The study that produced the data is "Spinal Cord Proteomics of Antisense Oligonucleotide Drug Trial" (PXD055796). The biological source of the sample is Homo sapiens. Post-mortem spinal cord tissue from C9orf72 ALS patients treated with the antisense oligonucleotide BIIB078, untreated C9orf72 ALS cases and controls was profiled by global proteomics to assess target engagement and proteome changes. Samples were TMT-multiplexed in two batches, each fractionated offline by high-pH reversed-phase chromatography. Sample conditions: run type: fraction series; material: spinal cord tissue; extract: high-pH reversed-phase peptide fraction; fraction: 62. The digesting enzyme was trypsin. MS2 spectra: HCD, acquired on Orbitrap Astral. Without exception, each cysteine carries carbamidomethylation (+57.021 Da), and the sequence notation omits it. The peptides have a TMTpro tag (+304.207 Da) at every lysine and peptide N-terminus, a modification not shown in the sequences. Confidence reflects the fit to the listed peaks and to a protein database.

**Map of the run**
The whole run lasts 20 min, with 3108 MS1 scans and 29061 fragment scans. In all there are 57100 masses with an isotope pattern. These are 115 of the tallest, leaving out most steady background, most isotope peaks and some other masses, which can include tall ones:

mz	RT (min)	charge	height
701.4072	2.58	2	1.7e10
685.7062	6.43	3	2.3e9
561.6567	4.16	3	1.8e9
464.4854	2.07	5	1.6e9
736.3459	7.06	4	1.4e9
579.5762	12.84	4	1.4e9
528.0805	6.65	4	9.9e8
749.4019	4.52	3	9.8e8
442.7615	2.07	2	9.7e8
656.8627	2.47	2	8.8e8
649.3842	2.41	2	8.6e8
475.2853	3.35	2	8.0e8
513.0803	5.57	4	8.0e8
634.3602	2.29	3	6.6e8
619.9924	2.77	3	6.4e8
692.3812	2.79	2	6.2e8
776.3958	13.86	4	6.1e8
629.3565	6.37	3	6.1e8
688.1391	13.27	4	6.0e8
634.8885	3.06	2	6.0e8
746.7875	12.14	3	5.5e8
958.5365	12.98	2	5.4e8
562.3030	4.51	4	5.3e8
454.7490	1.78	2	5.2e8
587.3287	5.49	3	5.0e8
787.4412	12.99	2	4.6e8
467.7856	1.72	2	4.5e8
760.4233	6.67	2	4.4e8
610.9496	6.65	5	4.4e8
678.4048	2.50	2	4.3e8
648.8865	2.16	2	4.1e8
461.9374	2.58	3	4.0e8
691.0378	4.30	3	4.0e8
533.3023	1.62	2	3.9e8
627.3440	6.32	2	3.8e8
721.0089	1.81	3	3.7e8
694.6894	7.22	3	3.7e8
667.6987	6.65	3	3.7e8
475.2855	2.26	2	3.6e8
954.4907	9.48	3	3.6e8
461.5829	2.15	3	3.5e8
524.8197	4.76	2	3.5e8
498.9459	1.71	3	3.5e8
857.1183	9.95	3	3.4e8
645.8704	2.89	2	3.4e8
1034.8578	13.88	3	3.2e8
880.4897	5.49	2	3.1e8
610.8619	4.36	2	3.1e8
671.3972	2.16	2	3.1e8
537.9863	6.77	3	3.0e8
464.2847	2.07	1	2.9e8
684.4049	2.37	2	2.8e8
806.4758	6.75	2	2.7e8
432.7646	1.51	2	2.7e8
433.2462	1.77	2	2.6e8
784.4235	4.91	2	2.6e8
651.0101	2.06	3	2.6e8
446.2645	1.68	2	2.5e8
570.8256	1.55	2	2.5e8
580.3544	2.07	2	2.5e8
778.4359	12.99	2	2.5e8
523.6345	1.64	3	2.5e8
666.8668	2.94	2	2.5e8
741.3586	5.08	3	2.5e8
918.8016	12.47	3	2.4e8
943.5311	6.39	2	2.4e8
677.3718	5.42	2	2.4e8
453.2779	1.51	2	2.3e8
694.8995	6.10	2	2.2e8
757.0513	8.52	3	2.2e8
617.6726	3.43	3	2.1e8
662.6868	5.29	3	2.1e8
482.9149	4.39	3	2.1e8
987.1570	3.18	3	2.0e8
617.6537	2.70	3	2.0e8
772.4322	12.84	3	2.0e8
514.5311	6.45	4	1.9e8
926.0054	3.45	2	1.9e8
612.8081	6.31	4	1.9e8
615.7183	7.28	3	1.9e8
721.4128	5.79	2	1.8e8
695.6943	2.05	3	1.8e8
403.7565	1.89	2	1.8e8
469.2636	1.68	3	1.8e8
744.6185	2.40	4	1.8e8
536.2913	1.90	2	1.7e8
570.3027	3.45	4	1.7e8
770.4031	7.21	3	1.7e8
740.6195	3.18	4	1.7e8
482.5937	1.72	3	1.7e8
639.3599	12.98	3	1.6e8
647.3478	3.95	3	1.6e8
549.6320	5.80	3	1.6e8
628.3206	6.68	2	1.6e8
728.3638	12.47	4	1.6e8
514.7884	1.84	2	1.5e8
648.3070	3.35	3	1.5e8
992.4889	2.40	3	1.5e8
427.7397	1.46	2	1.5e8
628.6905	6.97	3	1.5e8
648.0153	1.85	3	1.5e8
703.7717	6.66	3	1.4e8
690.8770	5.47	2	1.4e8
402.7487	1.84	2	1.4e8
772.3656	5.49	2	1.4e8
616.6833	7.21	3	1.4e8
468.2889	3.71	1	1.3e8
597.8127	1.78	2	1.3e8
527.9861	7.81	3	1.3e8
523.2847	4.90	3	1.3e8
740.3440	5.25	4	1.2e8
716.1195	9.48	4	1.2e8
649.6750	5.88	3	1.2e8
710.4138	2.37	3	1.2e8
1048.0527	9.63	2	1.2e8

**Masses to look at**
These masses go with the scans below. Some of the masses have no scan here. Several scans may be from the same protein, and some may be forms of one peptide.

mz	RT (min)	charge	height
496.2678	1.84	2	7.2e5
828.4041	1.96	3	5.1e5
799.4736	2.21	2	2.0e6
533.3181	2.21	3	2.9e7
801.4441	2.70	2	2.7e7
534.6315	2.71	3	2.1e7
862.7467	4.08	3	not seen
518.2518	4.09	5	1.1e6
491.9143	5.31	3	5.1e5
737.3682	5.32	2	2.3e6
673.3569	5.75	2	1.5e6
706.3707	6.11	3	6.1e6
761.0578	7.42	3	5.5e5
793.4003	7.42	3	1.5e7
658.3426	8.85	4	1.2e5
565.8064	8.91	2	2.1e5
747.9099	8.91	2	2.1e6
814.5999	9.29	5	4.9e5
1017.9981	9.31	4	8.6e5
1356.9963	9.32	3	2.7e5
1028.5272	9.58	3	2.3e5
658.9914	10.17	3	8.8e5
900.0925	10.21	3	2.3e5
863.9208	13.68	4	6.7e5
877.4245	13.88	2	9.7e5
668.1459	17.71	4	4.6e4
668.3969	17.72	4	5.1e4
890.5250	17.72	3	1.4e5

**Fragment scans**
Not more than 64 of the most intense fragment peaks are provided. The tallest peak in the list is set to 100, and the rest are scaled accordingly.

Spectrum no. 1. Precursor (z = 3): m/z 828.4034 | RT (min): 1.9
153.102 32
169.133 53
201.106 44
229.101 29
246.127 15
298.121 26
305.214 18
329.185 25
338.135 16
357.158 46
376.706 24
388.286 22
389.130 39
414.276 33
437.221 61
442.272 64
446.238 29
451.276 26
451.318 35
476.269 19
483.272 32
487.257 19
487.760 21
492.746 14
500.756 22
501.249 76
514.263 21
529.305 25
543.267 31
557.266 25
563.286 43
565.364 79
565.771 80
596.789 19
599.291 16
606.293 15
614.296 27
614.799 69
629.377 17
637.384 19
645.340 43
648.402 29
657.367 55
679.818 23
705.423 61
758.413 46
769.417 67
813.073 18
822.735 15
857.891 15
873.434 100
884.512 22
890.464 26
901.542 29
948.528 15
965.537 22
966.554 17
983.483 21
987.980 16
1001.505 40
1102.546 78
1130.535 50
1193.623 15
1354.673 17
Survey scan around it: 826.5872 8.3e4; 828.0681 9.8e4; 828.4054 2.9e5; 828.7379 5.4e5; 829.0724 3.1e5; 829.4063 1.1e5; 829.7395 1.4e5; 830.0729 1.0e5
Fragment annotation: 451.318 [y1 +K]; 565.364 [y2 +N]; 769.417 [y4 +GM(+15.99)]; 965.537 [y6 +PV]; 483.272 [y6^2]; 563.286 [y7^2 +C]; 442.272 [b1 +H]; 529.305 [b2 +S]; 657.367 [b3 +Q]; 329.185 [b3^2]; 758.413 [b4 +T]; 873.434 [b5 +D]; 437.221 [b5^2]; 501.249 [b6^2 +Q]; 1130.535 [b7 +E]; 565.771 [b7^2]; 614.296 [b8^2 +P]; 679.818 [b9^2 +M]; 857.891 [b12^2 +CPV]; 705.423 [y4-CH4SO]; 901.542 [y6-CH4SO]; 451.276 [y6-CH4SO^2]; 983.483 [b6-H2O]; 414.276 [a1]; 1102.546 [a7]; 201.106 [PM-CO internal]; 229.101 [PM internal]; 357.158 [CPV internal]; 389.130 [PMC internal]; 305.214 [whole tag]
Best hit: HSQTDQEPMCPVGM(+15.99)NK (0.99)

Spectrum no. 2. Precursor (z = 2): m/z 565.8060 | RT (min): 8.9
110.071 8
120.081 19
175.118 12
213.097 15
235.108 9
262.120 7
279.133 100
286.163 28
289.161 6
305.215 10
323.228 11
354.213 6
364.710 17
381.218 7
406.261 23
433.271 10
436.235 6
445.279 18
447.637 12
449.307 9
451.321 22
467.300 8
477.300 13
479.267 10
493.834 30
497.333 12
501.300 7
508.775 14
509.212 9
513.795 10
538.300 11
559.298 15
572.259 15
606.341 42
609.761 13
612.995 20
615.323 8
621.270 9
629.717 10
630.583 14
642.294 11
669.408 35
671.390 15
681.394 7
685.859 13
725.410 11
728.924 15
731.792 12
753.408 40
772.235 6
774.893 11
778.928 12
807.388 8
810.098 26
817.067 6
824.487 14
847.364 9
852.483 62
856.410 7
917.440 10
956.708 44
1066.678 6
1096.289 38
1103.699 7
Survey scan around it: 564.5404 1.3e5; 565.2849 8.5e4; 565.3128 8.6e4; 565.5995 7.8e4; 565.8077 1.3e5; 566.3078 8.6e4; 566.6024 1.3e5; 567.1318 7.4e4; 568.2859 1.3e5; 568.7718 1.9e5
Fragment annotation: 279.133 [y2 +PY]; 406.261 [b1 +T]; 477.300 [b2 +A]; 606.341 [b3 +E]; 753.408 [b4 +F]; 852.483 [b5 +V]; 449.307 [a2]; 725.410 [a4]; 824.487 [a5]; 120.081 [imm(F)]; 305.215 [whole tag]
Best hit: TAEFVPY (0.90)

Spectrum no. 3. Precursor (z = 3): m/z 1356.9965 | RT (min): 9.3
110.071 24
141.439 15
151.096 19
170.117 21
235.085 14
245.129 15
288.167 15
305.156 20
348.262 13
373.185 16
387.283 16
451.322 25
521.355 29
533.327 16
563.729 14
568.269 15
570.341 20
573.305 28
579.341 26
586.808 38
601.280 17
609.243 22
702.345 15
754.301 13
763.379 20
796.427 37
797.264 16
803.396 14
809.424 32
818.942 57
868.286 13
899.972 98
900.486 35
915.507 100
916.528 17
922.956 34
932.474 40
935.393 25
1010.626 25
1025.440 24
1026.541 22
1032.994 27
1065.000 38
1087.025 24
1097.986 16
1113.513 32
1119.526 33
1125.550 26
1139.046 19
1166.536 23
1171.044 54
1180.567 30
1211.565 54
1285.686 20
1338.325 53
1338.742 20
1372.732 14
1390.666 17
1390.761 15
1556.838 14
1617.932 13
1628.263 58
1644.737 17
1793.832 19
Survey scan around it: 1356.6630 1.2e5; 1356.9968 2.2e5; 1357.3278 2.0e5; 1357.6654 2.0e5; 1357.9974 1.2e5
Fragment annotation: 451.322 [y1 +K]; 915.507 [y5]; 586.808 [y7^2 +QE]; 1285.686 [y8 +L]; 1372.732 [y9 +S]; 1010.626 [b3 +CKL]; 570.341 [b4^2 +E]; 1032.994 [b12^2]; 1026.541 [y6-H2O]; 1793.832 [y26-NH3^2]; 922.956 [b10-H2O^2]; 373.185 [QPF internal]; 573.305 [PFSLQ internal]; 702.345 [PFSLQE internal]
Best hit: CKLEEM(+15.99)GFQDSDGDSQPFSLQETYEAK as its M+1 isotope (0.80)

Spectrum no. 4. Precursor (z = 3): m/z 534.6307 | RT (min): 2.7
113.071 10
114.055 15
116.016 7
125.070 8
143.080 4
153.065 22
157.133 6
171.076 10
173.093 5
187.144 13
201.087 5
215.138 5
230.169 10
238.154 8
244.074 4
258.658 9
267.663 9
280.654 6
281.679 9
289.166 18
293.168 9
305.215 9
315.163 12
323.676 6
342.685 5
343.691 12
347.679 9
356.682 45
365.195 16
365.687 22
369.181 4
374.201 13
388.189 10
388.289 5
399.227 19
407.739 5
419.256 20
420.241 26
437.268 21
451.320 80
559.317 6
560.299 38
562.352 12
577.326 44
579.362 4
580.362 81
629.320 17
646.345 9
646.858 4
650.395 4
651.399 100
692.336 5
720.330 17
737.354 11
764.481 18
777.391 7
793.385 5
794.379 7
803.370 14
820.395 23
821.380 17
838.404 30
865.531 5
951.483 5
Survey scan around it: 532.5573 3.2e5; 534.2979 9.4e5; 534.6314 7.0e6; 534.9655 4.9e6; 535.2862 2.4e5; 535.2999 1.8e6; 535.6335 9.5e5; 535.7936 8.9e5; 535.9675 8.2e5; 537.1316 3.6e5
Fragment annotation: 451.320 [y1 +K]; 580.362 [y2 +E]; 651.399 [y3 +A]; 764.481 [y4 +L]; 865.531 [y5 +T]; 420.241 [b1 +D]; 577.326 [b2 +R(+0.98)]; 289.166 [b2^2]; 737.354 [b3 +C]; 369.181 [b3^2]; 838.404 [b4 +T]; 951.483 [b5 +L]; 562.352 [y2-H2O]; 281.679 [y2-H2O^2]; 559.317 [b2-H2O]; 560.299 [b2-NH3]; 280.654 [b2-NH3^2]; 720.330 [b3-NH3]; 820.395 [b4-H2O]; 821.380 [b4-NH3]; 173.093 [AE-CO internal]; 187.144 [TL-CO internal]; 201.087 [AE internal]; 215.138 [TL internal]; 305.215 [whole tag]
Best hit: DR(+0.98)CTLAEK (0.90)

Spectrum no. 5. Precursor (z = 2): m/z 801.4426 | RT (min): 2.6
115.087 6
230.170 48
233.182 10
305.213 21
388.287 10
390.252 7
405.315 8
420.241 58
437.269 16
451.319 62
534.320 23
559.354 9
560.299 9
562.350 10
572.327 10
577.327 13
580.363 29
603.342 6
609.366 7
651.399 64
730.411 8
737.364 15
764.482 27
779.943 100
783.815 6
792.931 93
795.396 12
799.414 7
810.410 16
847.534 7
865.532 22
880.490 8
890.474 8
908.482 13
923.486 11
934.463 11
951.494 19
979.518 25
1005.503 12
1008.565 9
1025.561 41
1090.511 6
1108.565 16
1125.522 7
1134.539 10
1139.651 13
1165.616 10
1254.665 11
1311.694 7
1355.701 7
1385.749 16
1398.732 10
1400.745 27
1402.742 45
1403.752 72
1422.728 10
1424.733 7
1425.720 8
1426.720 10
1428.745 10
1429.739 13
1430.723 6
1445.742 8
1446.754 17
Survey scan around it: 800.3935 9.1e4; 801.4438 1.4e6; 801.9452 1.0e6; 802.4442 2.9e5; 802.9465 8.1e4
The same neutral mass as scan 4, at another charge and at about the same time. Recurring here: that scan's b2, b3, b5, y1, y2, y3, y4 and y5.
Fragment annotation: 451.319 [y1 +K]; 580.363 [y2 +E]; 651.399 [y3 +A]; 764.482 [y4 +L]; 865.532 [y5 +T]; 1025.561 [y6 +C]; 420.241 [b1 +D]; 577.327 [b2 +R(+0.98)]; 737.364 [b3 +C]; 951.494 [b5 +TL]; 562.350 [y2-H2O]; 1165.616 [y7-NH3]; 560.299 [b2-NH3]; 934.463 [b5-NH3]; 1005.503 [b6-NH3]; 1134.539 [b7-NH3]; 792.931 [precursor-NH3^2]; 305.213 [whole tag]
Best hit: DR(+0.98)CTLAEK (0.90)

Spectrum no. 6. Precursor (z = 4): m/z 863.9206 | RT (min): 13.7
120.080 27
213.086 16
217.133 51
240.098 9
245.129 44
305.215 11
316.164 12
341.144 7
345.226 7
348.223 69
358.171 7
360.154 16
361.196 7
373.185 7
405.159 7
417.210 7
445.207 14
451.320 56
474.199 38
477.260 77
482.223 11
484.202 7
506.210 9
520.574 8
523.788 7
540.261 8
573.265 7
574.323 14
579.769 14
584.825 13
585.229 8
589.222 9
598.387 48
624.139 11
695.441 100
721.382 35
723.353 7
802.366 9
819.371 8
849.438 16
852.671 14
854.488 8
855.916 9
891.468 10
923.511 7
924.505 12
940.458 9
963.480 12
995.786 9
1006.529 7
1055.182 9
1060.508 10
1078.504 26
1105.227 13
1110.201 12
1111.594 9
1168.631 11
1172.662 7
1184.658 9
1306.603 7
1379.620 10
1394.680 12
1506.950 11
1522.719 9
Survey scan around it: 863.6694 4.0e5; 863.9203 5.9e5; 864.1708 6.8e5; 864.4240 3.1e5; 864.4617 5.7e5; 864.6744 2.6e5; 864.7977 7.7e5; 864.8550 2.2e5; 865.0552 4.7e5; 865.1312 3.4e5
Fragment annotation: -
Best hit: no reliable match

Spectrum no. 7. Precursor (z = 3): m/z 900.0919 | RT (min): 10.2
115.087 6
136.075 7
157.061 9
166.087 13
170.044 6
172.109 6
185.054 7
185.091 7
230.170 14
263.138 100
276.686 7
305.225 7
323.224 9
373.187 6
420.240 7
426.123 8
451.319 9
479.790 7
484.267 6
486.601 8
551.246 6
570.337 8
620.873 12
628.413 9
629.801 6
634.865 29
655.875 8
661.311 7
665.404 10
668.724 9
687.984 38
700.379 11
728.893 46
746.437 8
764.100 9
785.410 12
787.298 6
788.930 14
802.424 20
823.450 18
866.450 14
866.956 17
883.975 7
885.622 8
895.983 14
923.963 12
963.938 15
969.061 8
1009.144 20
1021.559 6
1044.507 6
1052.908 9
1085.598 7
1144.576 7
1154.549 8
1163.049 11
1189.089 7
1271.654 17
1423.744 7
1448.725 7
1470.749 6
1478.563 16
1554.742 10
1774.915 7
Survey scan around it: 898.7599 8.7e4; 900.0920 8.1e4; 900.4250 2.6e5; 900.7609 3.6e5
Fragment annotation: 166.087 [y1 +F]; 263.138 [y2 +P]; 570.337 [b4^2]; 634.865 [b5^2 +E]; 700.379 [b6^2 +M]; 728.893 [b7^2 +G]; 802.424 [b8^2 +F]; 866.450 [b9^2 +Q]; 923.963 [b10^2 +D]; 1154.549 [b15^2]; 373.187 [y3-H2O]; 1044.507 [b13-H2O^2]; 866.956 [b9^2 iso1]
Best hit: CKLEEMGFQDSDGDSQPF (0.99)

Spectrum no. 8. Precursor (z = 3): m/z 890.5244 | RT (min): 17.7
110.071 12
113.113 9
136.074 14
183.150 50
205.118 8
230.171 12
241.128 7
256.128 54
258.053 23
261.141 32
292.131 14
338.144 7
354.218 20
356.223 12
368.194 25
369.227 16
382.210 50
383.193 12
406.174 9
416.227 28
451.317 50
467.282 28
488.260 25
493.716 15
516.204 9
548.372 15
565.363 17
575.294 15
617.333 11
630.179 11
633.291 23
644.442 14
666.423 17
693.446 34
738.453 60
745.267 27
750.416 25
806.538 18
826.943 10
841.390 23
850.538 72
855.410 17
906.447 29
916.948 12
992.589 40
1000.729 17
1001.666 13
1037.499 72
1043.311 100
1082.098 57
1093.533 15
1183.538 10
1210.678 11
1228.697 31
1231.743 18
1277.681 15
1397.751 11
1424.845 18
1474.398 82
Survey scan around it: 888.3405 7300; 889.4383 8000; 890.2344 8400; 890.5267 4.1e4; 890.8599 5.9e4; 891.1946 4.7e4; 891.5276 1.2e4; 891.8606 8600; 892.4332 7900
Fragment annotation: 451.317 [y1 +K]; 693.446 [y3 +EL]; 806.538 [y4 +L]; 1228.697 [y7 +YQM]; 565.363 [b2 +IF]; 666.423 [b3 +T]; 850.538 [b5 +AL]; 1231.743 [b9]; 1210.678 [y7-H2O]; 1424.845 [b11-NH3]; 136.074 [imm(Y)]
Best hit: IFTALPLGNPIYQMLELK (0.90)

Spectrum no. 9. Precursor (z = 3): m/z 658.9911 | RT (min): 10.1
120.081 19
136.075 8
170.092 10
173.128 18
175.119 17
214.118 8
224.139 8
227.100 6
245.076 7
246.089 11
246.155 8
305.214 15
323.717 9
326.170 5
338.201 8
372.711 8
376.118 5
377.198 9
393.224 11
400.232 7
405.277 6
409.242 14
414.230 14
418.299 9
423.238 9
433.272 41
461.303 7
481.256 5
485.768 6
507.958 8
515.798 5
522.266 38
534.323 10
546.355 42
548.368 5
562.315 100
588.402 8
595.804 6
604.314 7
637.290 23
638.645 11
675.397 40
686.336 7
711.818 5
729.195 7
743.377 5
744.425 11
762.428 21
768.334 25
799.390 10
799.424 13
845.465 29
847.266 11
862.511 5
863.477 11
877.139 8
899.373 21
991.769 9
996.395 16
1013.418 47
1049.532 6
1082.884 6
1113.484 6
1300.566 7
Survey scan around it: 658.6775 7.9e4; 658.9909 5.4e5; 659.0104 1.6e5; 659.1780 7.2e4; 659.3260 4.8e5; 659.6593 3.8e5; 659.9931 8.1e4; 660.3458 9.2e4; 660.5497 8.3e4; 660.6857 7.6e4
Fragment annotation: 175.119 [y1 +R]; 246.155 [y2 +A]; 393.224 [y3 +F]; 522.266 [y4 +E]; 637.290 [y5 +D]; 768.334 [y6 +M]; 899.373 [y7 +M]; 1013.418 [y8 +N]; 1300.566 [y11 +STV]; 433.272 [b1 +Q]; 562.315 [b2 +E]; 675.397 [b3 +L]; 762.428 [b4 +S]; 863.477 [b5 +T]; 996.395 [y8-NH3]; 744.425 [b4-H2O]; 845.465 [b5-H2O]; 405.277 [a1]; 534.323 [a2]; 214.118 [VN internal]; 245.076 [DE internal]; 246.089 [NM internal]; 376.118 [MDE internal]; 120.081 [imm(F)]; 305.214 [whole tag]
Best hit: QELSTVNMMDEFAR (0.99)

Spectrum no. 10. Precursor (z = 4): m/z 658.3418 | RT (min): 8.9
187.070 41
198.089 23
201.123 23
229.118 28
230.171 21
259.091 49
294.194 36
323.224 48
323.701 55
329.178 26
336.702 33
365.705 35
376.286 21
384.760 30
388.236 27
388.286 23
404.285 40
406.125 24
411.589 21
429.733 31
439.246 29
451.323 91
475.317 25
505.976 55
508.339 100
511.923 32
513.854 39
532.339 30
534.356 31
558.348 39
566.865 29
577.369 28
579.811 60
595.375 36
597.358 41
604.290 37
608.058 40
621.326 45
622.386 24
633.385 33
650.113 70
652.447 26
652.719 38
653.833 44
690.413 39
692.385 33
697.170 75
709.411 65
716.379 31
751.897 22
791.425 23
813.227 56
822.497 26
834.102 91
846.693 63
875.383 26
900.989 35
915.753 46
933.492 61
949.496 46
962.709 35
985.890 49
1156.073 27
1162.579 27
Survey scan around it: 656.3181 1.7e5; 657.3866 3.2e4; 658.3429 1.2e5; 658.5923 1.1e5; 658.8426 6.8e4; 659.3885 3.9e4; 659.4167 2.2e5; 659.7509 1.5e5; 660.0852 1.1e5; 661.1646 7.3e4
Fragment annotation: 451.323 [y1 +K]; 508.339 [y2 +G]; 595.375 [y3 +S]; 709.411 [y4 +N]; 822.497 [y5 +L]; 404.285 [b1 +V]; 475.317 [b2 +A]; 532.339 [b3 +G]; 633.385 [b4 +T]; 690.413 [b5 +G]; 933.492 [b8 +EGG]; 692.385 [y4-NH3]; 376.286 [a1]; 653.833 [precursor-H2O^4]; 406.125 [EEM(+15.99) internal]
Best hit: VAGTGEGGLEEM(+15.99)VEELNSGK (0.99)

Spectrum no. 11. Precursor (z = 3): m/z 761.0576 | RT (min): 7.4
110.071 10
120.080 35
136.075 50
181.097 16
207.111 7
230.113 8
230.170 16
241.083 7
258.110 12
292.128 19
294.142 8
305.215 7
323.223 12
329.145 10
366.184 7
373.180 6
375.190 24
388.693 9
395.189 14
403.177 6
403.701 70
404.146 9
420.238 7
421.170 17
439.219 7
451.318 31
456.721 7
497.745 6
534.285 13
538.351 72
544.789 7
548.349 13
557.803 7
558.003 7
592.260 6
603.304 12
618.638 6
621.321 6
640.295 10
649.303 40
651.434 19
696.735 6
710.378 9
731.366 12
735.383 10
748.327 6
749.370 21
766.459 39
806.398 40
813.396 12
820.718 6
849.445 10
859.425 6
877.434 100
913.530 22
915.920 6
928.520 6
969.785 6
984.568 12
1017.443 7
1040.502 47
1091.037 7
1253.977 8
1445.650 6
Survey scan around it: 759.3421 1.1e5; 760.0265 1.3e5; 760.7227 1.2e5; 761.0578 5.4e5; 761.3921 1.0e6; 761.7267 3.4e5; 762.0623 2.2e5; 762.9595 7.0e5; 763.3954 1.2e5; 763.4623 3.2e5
Fragment annotation: 451.318 [y1 +K]; 538.351 [y2 +S]; 651.434 [y3 +I]; 766.459 [y4 +D]; 913.530 [y5 +F]; 984.568 [y6 +A]; 420.238 [b1 +D]; 534.285 [b2 +N]; 621.321 [b3 +S]; 749.370 [b4 +Q]; 806.398 [b5 +G]; 877.434 [b6 +A]; 1040.502 [b7 +Y]; 603.304 [b3-H2O]; 731.366 [b4-H2O]; 859.425 [b6-H2O]; 230.113 [QE-CO internal]; 258.110 [QE internal]; 292.128 [YQ internal]; 329.145 [QEA internal]; 421.170 [YQE internal]; 120.080 [imm(F)]; 136.075 [imm(Y)]; 305.215 [whole tag]
Best hit: DNSQGAYQEAFDISK (0.99)

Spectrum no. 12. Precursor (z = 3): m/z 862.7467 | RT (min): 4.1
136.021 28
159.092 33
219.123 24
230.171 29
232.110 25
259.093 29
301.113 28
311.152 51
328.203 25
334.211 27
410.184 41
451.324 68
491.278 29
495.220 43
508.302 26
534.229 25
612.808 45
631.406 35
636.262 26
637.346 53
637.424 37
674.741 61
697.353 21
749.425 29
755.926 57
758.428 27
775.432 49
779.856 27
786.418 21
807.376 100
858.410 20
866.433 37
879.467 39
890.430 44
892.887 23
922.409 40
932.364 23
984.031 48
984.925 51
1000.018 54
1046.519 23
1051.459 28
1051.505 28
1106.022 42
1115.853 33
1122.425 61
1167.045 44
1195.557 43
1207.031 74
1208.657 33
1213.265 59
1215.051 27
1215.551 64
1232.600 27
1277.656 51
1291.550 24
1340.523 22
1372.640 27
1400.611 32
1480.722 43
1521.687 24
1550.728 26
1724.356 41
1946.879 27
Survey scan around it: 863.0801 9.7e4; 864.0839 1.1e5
Fragment annotation: 807.376 [y6]; 922.409 [y7 +N(+0.98)]; 1051.459 [y8 +E]; 786.418 [b4]; 637.346 [b8^2]; 890.430 [b12^2]; 758.428 [a4]; 159.092 [imm(W)]
Best hit: AIHCPRPHDFEN(+0.98)GEYWPR (0.60)

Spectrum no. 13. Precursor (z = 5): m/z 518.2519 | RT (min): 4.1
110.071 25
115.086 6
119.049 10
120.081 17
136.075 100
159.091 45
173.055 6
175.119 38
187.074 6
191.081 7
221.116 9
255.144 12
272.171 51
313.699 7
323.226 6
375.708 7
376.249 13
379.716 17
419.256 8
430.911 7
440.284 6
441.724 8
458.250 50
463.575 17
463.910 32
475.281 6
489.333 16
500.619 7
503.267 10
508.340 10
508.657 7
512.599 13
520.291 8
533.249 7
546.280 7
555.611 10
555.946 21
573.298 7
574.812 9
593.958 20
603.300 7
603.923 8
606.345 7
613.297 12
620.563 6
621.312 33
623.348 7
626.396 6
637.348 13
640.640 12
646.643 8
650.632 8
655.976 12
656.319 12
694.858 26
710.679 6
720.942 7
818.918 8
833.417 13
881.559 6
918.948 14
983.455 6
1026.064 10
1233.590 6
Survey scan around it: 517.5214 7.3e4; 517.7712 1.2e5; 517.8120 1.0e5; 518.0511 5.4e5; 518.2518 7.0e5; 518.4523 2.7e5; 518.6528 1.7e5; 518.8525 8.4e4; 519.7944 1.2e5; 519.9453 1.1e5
Fragment annotation: 175.119 [y1 +R]; 272.171 [y2 +P]; 458.250 [y3 +W]; 621.312 [y4 +Y]; 376.249 [b1 +A]; 489.333 [b2 +I]; 626.396 [b3 +H]; 313.699 [b3^2]; 520.291 [b6^2 +CPR]; 637.348 [b8^2 +PH]; 694.858 [b9^2 +D]; 463.575 [b9^3]; 512.599 [b10^3 +F]; 555.611 [b11^3 +E]; 593.958 [b12^3 +N(+0.98)]; 918.948 [b13^2 +G]; 983.455 [b14^2 +E]; 655.976 [b14^3]; 255.144 [y2-NH3]; 221.116 [y3-NH3^2]; 603.300 [y4-H2O]; 173.055 [N(+0.98)G internal]; 110.071 [imm(H)]; 120.081 [imm(F)]; 136.075 [imm(Y)]; 159.091 [imm(W)]; 463.910 [b9^3 iso1]; 555.946 [b11^3 iso1]
Best hit: AIHCPRPHDFEN(+0.98)GEYWPR as its M+1 isotope (0.90)

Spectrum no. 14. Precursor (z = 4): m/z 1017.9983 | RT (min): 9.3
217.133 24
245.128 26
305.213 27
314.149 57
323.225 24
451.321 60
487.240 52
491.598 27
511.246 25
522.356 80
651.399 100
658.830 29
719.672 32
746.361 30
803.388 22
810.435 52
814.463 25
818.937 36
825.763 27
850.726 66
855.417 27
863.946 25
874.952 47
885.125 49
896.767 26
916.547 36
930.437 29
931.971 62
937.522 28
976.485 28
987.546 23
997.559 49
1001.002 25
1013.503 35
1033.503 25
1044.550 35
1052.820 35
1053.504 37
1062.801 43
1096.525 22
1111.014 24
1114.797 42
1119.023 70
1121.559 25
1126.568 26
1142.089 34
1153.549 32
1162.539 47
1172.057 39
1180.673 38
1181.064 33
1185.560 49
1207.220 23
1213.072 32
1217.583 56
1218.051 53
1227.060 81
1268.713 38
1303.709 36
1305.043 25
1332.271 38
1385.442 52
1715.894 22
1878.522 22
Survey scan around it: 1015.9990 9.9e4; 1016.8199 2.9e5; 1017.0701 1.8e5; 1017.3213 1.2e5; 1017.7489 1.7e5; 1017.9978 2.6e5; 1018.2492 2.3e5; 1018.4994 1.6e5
Fragment annotation: 451.321 [y1 +K]; 522.356 [y2 +A]; 651.399 [y3 +E]; 814.463 [y4 +Y]; 1044.550 [y6 +ET]; 1268.713 [b5]; 810.435 [b8^2 +M(+15.99)GF]; 931.971 [b10^2 +QD]; 1119.023 [b14^2]; 1162.539 [b15^2 +S]; 863.946 [y12-H2O^2]; 1218.051 [b16-NH3^2]; 1013.503 [precursor-NH3^4]; 305.213 [whole tag]
Best hit: CKLEEM(+15.99)GFQDSDGDSQPFSLQETYEAK as its M+1 isotope (0.90)

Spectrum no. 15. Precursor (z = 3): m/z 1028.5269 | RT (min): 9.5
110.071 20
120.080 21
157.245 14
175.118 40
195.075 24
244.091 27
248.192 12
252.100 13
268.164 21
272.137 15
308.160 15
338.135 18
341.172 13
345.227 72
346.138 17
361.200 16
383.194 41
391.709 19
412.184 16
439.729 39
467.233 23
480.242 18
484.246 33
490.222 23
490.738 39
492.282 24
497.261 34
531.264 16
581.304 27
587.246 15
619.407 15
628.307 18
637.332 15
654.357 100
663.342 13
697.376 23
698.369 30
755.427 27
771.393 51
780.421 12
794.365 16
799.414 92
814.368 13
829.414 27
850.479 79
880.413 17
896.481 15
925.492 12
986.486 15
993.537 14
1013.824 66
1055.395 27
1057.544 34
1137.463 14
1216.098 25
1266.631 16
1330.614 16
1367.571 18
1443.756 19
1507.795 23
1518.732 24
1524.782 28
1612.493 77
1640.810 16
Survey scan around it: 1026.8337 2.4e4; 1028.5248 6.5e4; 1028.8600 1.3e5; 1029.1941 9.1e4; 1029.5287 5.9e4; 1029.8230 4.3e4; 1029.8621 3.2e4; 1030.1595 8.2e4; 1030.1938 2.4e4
Fragment annotation: 175.118 [y1 +R]; 345.227 [y3 +AV]; 654.357 [y6 +PPD]; 850.479 [y8 +PV]; 1524.782 [y14]; 698.369 [b3 +TYE]; 799.414 [b4 +T]; 896.481 [b5 +P]; 993.537 [b6 +P]; 637.332 [y6-NH3]; 581.304 [y11-H2O^2]; 268.164 [PGL internal]; 383.194 [PGLD internal]; 480.242 [PGLDP internal]; 120.080 [imm(F)]
Best hit: TYETPPPSPGLDPTFSNQPVPPDAVR (0.90)

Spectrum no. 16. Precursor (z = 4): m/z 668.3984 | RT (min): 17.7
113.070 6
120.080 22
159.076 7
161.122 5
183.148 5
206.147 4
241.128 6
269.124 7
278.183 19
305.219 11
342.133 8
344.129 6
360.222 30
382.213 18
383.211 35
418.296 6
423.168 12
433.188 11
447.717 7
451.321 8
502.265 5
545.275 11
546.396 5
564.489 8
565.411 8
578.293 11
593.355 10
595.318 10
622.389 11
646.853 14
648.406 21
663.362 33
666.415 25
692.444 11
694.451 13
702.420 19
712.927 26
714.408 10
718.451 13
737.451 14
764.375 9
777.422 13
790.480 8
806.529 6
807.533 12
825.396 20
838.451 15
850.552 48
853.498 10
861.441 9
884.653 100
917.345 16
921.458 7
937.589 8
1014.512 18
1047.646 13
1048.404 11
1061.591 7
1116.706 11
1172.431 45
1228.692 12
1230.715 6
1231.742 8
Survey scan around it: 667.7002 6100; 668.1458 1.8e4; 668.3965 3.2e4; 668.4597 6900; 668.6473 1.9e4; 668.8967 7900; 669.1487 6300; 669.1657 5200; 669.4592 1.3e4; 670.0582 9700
Fragment annotation: 451.321 [y1 +K]; 806.529 [y4 +LEL]; 1228.692 [y7 +YQM]; 418.296 [b1 +I]; 666.415 [b3 +FT]; 737.451 [b4 +A]; 1231.742 [b9]; 546.396 [y2-H2O]; 648.406 [b3-H2O]; 120.080 [imm(F)]; 807.533 [y4 iso1]
Best hit: IFTALPLGNPIYQMLELK as its M+1 isotope (0.80)

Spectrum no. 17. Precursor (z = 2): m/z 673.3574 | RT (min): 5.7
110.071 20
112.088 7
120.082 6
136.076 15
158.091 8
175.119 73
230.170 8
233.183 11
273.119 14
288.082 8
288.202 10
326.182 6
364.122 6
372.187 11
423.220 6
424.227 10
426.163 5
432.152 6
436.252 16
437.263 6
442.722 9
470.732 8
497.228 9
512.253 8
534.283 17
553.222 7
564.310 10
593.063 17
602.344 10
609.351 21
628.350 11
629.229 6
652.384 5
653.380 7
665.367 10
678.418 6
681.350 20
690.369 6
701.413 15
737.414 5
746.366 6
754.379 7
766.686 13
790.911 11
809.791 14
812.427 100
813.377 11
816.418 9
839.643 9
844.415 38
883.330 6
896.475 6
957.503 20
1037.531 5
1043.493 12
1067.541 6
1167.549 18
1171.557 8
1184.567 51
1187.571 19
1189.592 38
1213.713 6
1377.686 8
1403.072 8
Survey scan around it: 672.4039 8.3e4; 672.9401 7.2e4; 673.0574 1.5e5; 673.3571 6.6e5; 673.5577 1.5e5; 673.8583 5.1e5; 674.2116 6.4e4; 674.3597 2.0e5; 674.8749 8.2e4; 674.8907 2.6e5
Fragment annotation: 175.119 [y1 +R]; 665.367 [y5]; 812.427 [y6 +F]; 534.283 [b2 +ND]; 681.350 [b3 +F]; 844.415 [b4 +Y]; 957.503 [b5 +I]; 158.091 [y1-NH3]; 273.119 [y2-NH3]; 372.187 [y3-NH3]; 816.418 [a4]; 426.163 [DFY internal]; 112.088 [imm(R-NH3)]; 120.082 [imm(F)]; 136.076 [imm(Y)]
Best hit: NDFYIVDR (0.98)

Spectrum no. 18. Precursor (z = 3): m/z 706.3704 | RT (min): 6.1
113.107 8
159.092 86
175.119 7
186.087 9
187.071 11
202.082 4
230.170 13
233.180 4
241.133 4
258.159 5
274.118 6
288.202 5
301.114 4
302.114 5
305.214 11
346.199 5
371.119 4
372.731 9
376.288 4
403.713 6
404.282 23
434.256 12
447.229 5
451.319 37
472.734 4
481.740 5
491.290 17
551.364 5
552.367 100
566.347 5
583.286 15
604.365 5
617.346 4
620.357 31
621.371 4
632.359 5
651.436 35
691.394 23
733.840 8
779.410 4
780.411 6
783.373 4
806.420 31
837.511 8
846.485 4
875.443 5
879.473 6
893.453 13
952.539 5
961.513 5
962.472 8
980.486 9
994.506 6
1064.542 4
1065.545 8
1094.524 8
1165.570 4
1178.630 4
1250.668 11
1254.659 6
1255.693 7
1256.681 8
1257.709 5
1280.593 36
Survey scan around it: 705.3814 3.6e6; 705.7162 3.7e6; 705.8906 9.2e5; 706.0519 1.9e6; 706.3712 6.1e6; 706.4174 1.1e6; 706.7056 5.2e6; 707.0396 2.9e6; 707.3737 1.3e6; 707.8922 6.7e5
Fragment annotation: 451.319 [y1 +K]; 552.367 [y2 +T]; 651.436 [y3 +V]; 837.511 [y4 +W]; 952.539 [y5 +D]; 404.282 [b1 +V]; 620.357 [b3 +SE]; 691.394 [b4 +A]; 806.420 [b5 +D]; 893.453 [b6 +S]; 980.486 [b7 +S]; 1094.524 [b8 +N]; 1165.570 [b9 +A]; 1280.593 [b10 +D]; 875.443 [b6-H2O]; 962.472 [b7-H2O]; 376.288 [a1]; 186.087 [NA internal]; 187.071 [AD internal]; 202.082 [SN internal]; 274.118 [DW-CO internal]; 301.114 [NAD internal]; 302.114 [DW internal]; 159.092 [imm(W)]; 305.214 [whole tag]
Best hit: VSEADSSNADWVTK (0.99)

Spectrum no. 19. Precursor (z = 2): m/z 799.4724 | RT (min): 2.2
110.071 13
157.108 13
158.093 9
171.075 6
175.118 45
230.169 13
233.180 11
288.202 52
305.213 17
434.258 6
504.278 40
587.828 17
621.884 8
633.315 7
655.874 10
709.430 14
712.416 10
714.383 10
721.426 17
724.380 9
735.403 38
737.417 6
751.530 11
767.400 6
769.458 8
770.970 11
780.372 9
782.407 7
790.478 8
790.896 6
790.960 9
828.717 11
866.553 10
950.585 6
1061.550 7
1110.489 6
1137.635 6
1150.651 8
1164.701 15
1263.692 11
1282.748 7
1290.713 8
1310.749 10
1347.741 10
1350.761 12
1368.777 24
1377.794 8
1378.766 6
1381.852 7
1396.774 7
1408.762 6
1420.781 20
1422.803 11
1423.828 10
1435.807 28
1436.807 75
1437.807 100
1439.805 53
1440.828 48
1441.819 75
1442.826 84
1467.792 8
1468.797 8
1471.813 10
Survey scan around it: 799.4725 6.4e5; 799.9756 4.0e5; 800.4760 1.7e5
Fragment annotation: 175.118 [y1 +R]; 288.202 [y2 +L]; 504.278 [y4 +SE]; 633.315 [y5 +E]; 1164.701 [y7 +KV]; 434.258 [b1 +E]; 866.553 [b2 +K]; 1310.749 [b6]; 655.874 [b6^2]; 1423.828 [b7 +L]; 712.416 [b7^2]; 157.108 [y1-H2O]; 158.093 [y1-NH3]; 714.383 [y6-H2O]; 1282.748 [a6]; 790.478 [precursor-H2O^2]; 790.960 [precursor-NH3^2]; 305.213 [whole tag]
Best hit: EKVESELR (0.99)

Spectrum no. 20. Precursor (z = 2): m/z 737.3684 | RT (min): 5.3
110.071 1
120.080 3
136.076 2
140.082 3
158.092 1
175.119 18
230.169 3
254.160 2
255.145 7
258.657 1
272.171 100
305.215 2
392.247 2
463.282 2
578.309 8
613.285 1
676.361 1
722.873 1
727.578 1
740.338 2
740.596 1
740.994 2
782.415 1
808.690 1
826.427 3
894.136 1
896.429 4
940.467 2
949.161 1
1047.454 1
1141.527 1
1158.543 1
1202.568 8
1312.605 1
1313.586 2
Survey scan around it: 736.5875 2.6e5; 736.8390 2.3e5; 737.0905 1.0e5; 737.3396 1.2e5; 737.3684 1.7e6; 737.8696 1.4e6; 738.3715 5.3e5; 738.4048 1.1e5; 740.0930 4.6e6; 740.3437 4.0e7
Fragment annotation: 175.119 [y1 +R]; 272.171 [y2 +P]; 896.429 [y7]; 392.247 [b1 +S]; 463.282 [b2 +A]; 578.309 [b3 +D]; 826.427 [b5 +FT]; 940.467 [b6 +N]; 1202.568 [b8 +FD]; 158.092 [y1-NH3]; 254.160 [y2-H2O]; 255.145 [y2-NH3]; 120.080 [imm(F)]; 305.215 [whole tag]
Best hit: SADFTNFDPR (0.99)

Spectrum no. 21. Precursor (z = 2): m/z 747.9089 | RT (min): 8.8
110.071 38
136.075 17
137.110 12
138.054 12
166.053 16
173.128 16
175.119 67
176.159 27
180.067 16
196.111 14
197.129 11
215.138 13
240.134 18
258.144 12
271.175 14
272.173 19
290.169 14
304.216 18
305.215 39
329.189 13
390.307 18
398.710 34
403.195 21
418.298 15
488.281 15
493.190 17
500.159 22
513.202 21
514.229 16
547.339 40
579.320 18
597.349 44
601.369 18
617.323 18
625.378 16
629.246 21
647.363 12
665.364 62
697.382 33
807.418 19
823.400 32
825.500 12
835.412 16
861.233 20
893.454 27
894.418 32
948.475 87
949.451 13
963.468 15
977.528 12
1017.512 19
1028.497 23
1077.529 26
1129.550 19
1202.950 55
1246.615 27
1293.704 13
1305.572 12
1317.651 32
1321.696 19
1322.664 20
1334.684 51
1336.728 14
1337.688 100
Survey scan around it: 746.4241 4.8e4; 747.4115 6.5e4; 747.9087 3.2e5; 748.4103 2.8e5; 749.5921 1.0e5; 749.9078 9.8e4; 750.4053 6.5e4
Fragment annotation: 175.119 [y1 +R]; 665.364 [y5]; 948.475 [y8 +APD]; 1077.529 [y9 +E]; 418.298 [b1 +I]; 547.339 [b2 +E]; 977.528 [b6]; 271.175 [y2-NH3]; 390.307 [a1]; 493.190 [DFET internal]; 305.215 [whole tag]
Best hit: IEAPDFETLR (0.98)

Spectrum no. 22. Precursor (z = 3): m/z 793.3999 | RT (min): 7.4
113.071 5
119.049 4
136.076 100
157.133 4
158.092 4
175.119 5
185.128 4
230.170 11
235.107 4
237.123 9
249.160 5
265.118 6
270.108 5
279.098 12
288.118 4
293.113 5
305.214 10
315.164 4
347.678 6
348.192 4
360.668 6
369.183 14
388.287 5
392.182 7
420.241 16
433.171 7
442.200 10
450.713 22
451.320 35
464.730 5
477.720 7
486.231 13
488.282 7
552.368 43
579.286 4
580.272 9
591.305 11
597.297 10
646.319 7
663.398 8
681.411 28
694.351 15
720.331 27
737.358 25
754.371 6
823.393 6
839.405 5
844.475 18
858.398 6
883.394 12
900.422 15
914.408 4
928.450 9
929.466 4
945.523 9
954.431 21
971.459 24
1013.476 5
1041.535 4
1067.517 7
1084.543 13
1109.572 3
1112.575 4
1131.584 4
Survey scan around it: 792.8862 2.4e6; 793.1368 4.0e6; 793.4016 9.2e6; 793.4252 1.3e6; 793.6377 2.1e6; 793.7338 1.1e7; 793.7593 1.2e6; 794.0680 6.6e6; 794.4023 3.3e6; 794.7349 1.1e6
Fragment annotation: 451.320 [y1 +K]; 552.368 [y2 +T]; 681.411 [y3 +E]; 844.475 [y4 +Y]; 945.523 [y5 +T]; 1131.584 [y7 +DA]; 420.241 [b1 +D]; 580.272 [b2 +C]; 737.358 [b3 +R(+0.98)]; 369.183 [b3^2]; 900.422 [b4 +Y]; 450.713 [b4^2]; 971.459 [b5 +A]; 486.231 [b5^2]; 1084.543 [b6 +L]; 663.398 [y3-H2O]; 720.331 [b3-NH3]; 360.668 [b3-NH3^2]; 883.394 [b4-NH3]; 442.200 [b4-NH3^2]; 954.431 [b5-NH3]; 477.720 [b5-NH3^2]; 1067.517 [b6-NH3]; 157.133 [AL-CO internal]; 185.128 [AL internal]; 235.107 [YA internal]; 237.123 [TY-CO internal]; 265.118 [TY internal]; 270.108 [DAT-H2O internal]; 279.098 [YD internal]; 288.118 [DAT internal]; 293.113 [YE internal]; 348.192 [YAL internal]; 392.182 [LYD internal]; 136.076 [imm(Y)]; 305.214 [whole tag]
Best hit: DCR(+0.98)YALYDATYETK (0.90)

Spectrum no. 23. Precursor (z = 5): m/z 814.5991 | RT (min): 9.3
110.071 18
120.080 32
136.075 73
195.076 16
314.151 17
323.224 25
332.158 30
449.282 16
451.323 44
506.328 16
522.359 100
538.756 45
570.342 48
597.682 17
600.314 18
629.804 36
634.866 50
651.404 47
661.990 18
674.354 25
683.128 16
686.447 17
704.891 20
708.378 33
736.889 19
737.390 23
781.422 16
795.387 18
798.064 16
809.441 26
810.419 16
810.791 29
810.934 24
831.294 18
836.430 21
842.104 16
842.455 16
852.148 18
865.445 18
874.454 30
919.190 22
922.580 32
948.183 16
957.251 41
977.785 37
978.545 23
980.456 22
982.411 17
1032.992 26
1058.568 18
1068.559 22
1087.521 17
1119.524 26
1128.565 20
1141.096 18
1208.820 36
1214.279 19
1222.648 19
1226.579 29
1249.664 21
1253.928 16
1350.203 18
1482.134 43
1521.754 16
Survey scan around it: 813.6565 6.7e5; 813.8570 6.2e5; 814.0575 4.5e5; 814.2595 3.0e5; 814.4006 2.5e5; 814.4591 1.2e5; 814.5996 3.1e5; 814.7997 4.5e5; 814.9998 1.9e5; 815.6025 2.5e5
Fragment annotation: 451.323 [y1 +K]; 522.359 [y2 +A]; 651.404 [y3 +E]; 449.282 [b2^2 +CK]; 570.342 [b4^2 +LE]; 634.866 [b5^2 +E]; 708.378 [b6^2 +M(+15.99)]; 736.889 [b7^2 +G]; 810.419 [b8^2 +F]; 874.454 [b9^2 +Q]; 1032.992 [b12^2 +DSD]; 1226.579 [b16^2]; 865.445 [b9-H2O^2]; 810.791 [precursor-H2O^5]; 314.151 [PFS-H2O internal]; 332.158 [PFS internal]; 120.080 [imm(F)]; 136.075 [imm(Y)]; 737.390 [b7^2 iso1]
Best hit: CKLEEM(+15.99)GFQDSDGDSQPFSLQETYEAK as its M+1 isotope (0.90)

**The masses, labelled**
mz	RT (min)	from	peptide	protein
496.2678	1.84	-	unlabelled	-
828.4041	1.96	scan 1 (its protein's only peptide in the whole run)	HSQTDQEPMCPVGM(+15.99)NK	COL4A2 (rests on one peptide)
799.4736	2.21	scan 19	EKVESELR	YWHAQ
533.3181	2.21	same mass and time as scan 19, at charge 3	EKVESELR	YWHAQ
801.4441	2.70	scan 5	DR(+0.98)CTLAEK	CFL1
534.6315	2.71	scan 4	DR(+0.98)CTLAEK	CFL1
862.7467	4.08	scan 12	AIHCPRPHDFEN(+0.98)GEYWPR (uncertain)	CFB, if the peptide is right
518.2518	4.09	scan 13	AIHCPRPHDFEN(+0.98)GEYWPR as its M+1 isotope	CFB
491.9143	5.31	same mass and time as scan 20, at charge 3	SADFTNFDPR	CA2
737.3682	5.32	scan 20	SADFTNFDPR	CA2
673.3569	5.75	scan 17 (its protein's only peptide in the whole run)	NDFYIVDR	ANO6 (rests on one peptide)
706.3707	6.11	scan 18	VSEADSSNADWVTK	CFB
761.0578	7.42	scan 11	DNSQGAYQEAFDISK	YWHAQ
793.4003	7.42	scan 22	DCR(+0.98)YALYDATYETK	CFL1 (or a close relative)
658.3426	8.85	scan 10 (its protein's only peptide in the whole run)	VAGTGEGGLEEM(+15.99)VEELNSGK	DBNL (rests on one peptide)
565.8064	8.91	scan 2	TAEFVPY	MPP2
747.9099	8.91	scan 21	IEAPDFETLR	MPP2
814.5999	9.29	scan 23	CKLEEM(+15.99)GFQDSDGDSQPFSLQETYEAK as its M+1 isotope	SEPTIN8
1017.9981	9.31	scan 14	CKLEEM(+15.99)GFQDSDGDSQPFSLQETYEAK as its M+1 isotope	SEPTIN8
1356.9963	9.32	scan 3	CKLEEM(+15.99)GFQDSDGDSQPFSLQETYEAK as its M+1 isotope (uncertain)	SEPTIN8, if the peptide is right
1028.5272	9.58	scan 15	TYETPPPSPGLDPTFSNQPVPPDAVR	MPP2
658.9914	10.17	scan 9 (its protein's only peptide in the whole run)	QELSTVNMMDEFAR	GET1 (rests on one peptide)
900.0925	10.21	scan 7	CKLEEMGFQDSDGDSQPF	SEPTIN8
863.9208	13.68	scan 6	unlabelled	-
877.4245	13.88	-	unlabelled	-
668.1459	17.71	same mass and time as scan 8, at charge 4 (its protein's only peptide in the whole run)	IFTALPLGNPIYQMLELK	FPGT (rests on one peptide)
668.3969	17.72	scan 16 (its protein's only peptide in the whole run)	IFTALPLGNPIYQMLELK as its M+1 isotope (uncertain)	FPGT, if the peptide is right (rests on one peptide)
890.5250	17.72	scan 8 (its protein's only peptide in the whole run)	IFTALPLGNPIYQMLELK	FPGT (rests on one peptide)

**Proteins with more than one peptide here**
- Scans 2, 15 and 21: 3 peptides of MAGUK p55 subfamily member 2 (MPP2, Q14168). These scans cover residues 138-163, 482-488 and 492-501 of its 576 residues.
- Scans 4, 5 and 22: 2 peptides of Cofilin-1 (CFL1, P23528). These scans cover residues 79-92 and 145-152 of its 166 residues. 1 of the peptides could also come from a close relative.
- Scans 7, 14 and 23: 2 peptides of Septin-8 (SEPTIN8, Q92599). These scans cover residues 303-329 of its 483 residues. Scan 3 may belong here too.
- Scans 11 and 19: 2 peptides of 14-3-3 protein theta (YWHAQ, P27348). These scans cover residues 84-91 and 143-157 of its 245 residues.
- Scans 13 and 18: 2 peptides of Complement factor B (CFB, P00751). These scans cover residues 100-117 and 324-337 of its 764 residues. Scan 12 may belong here too.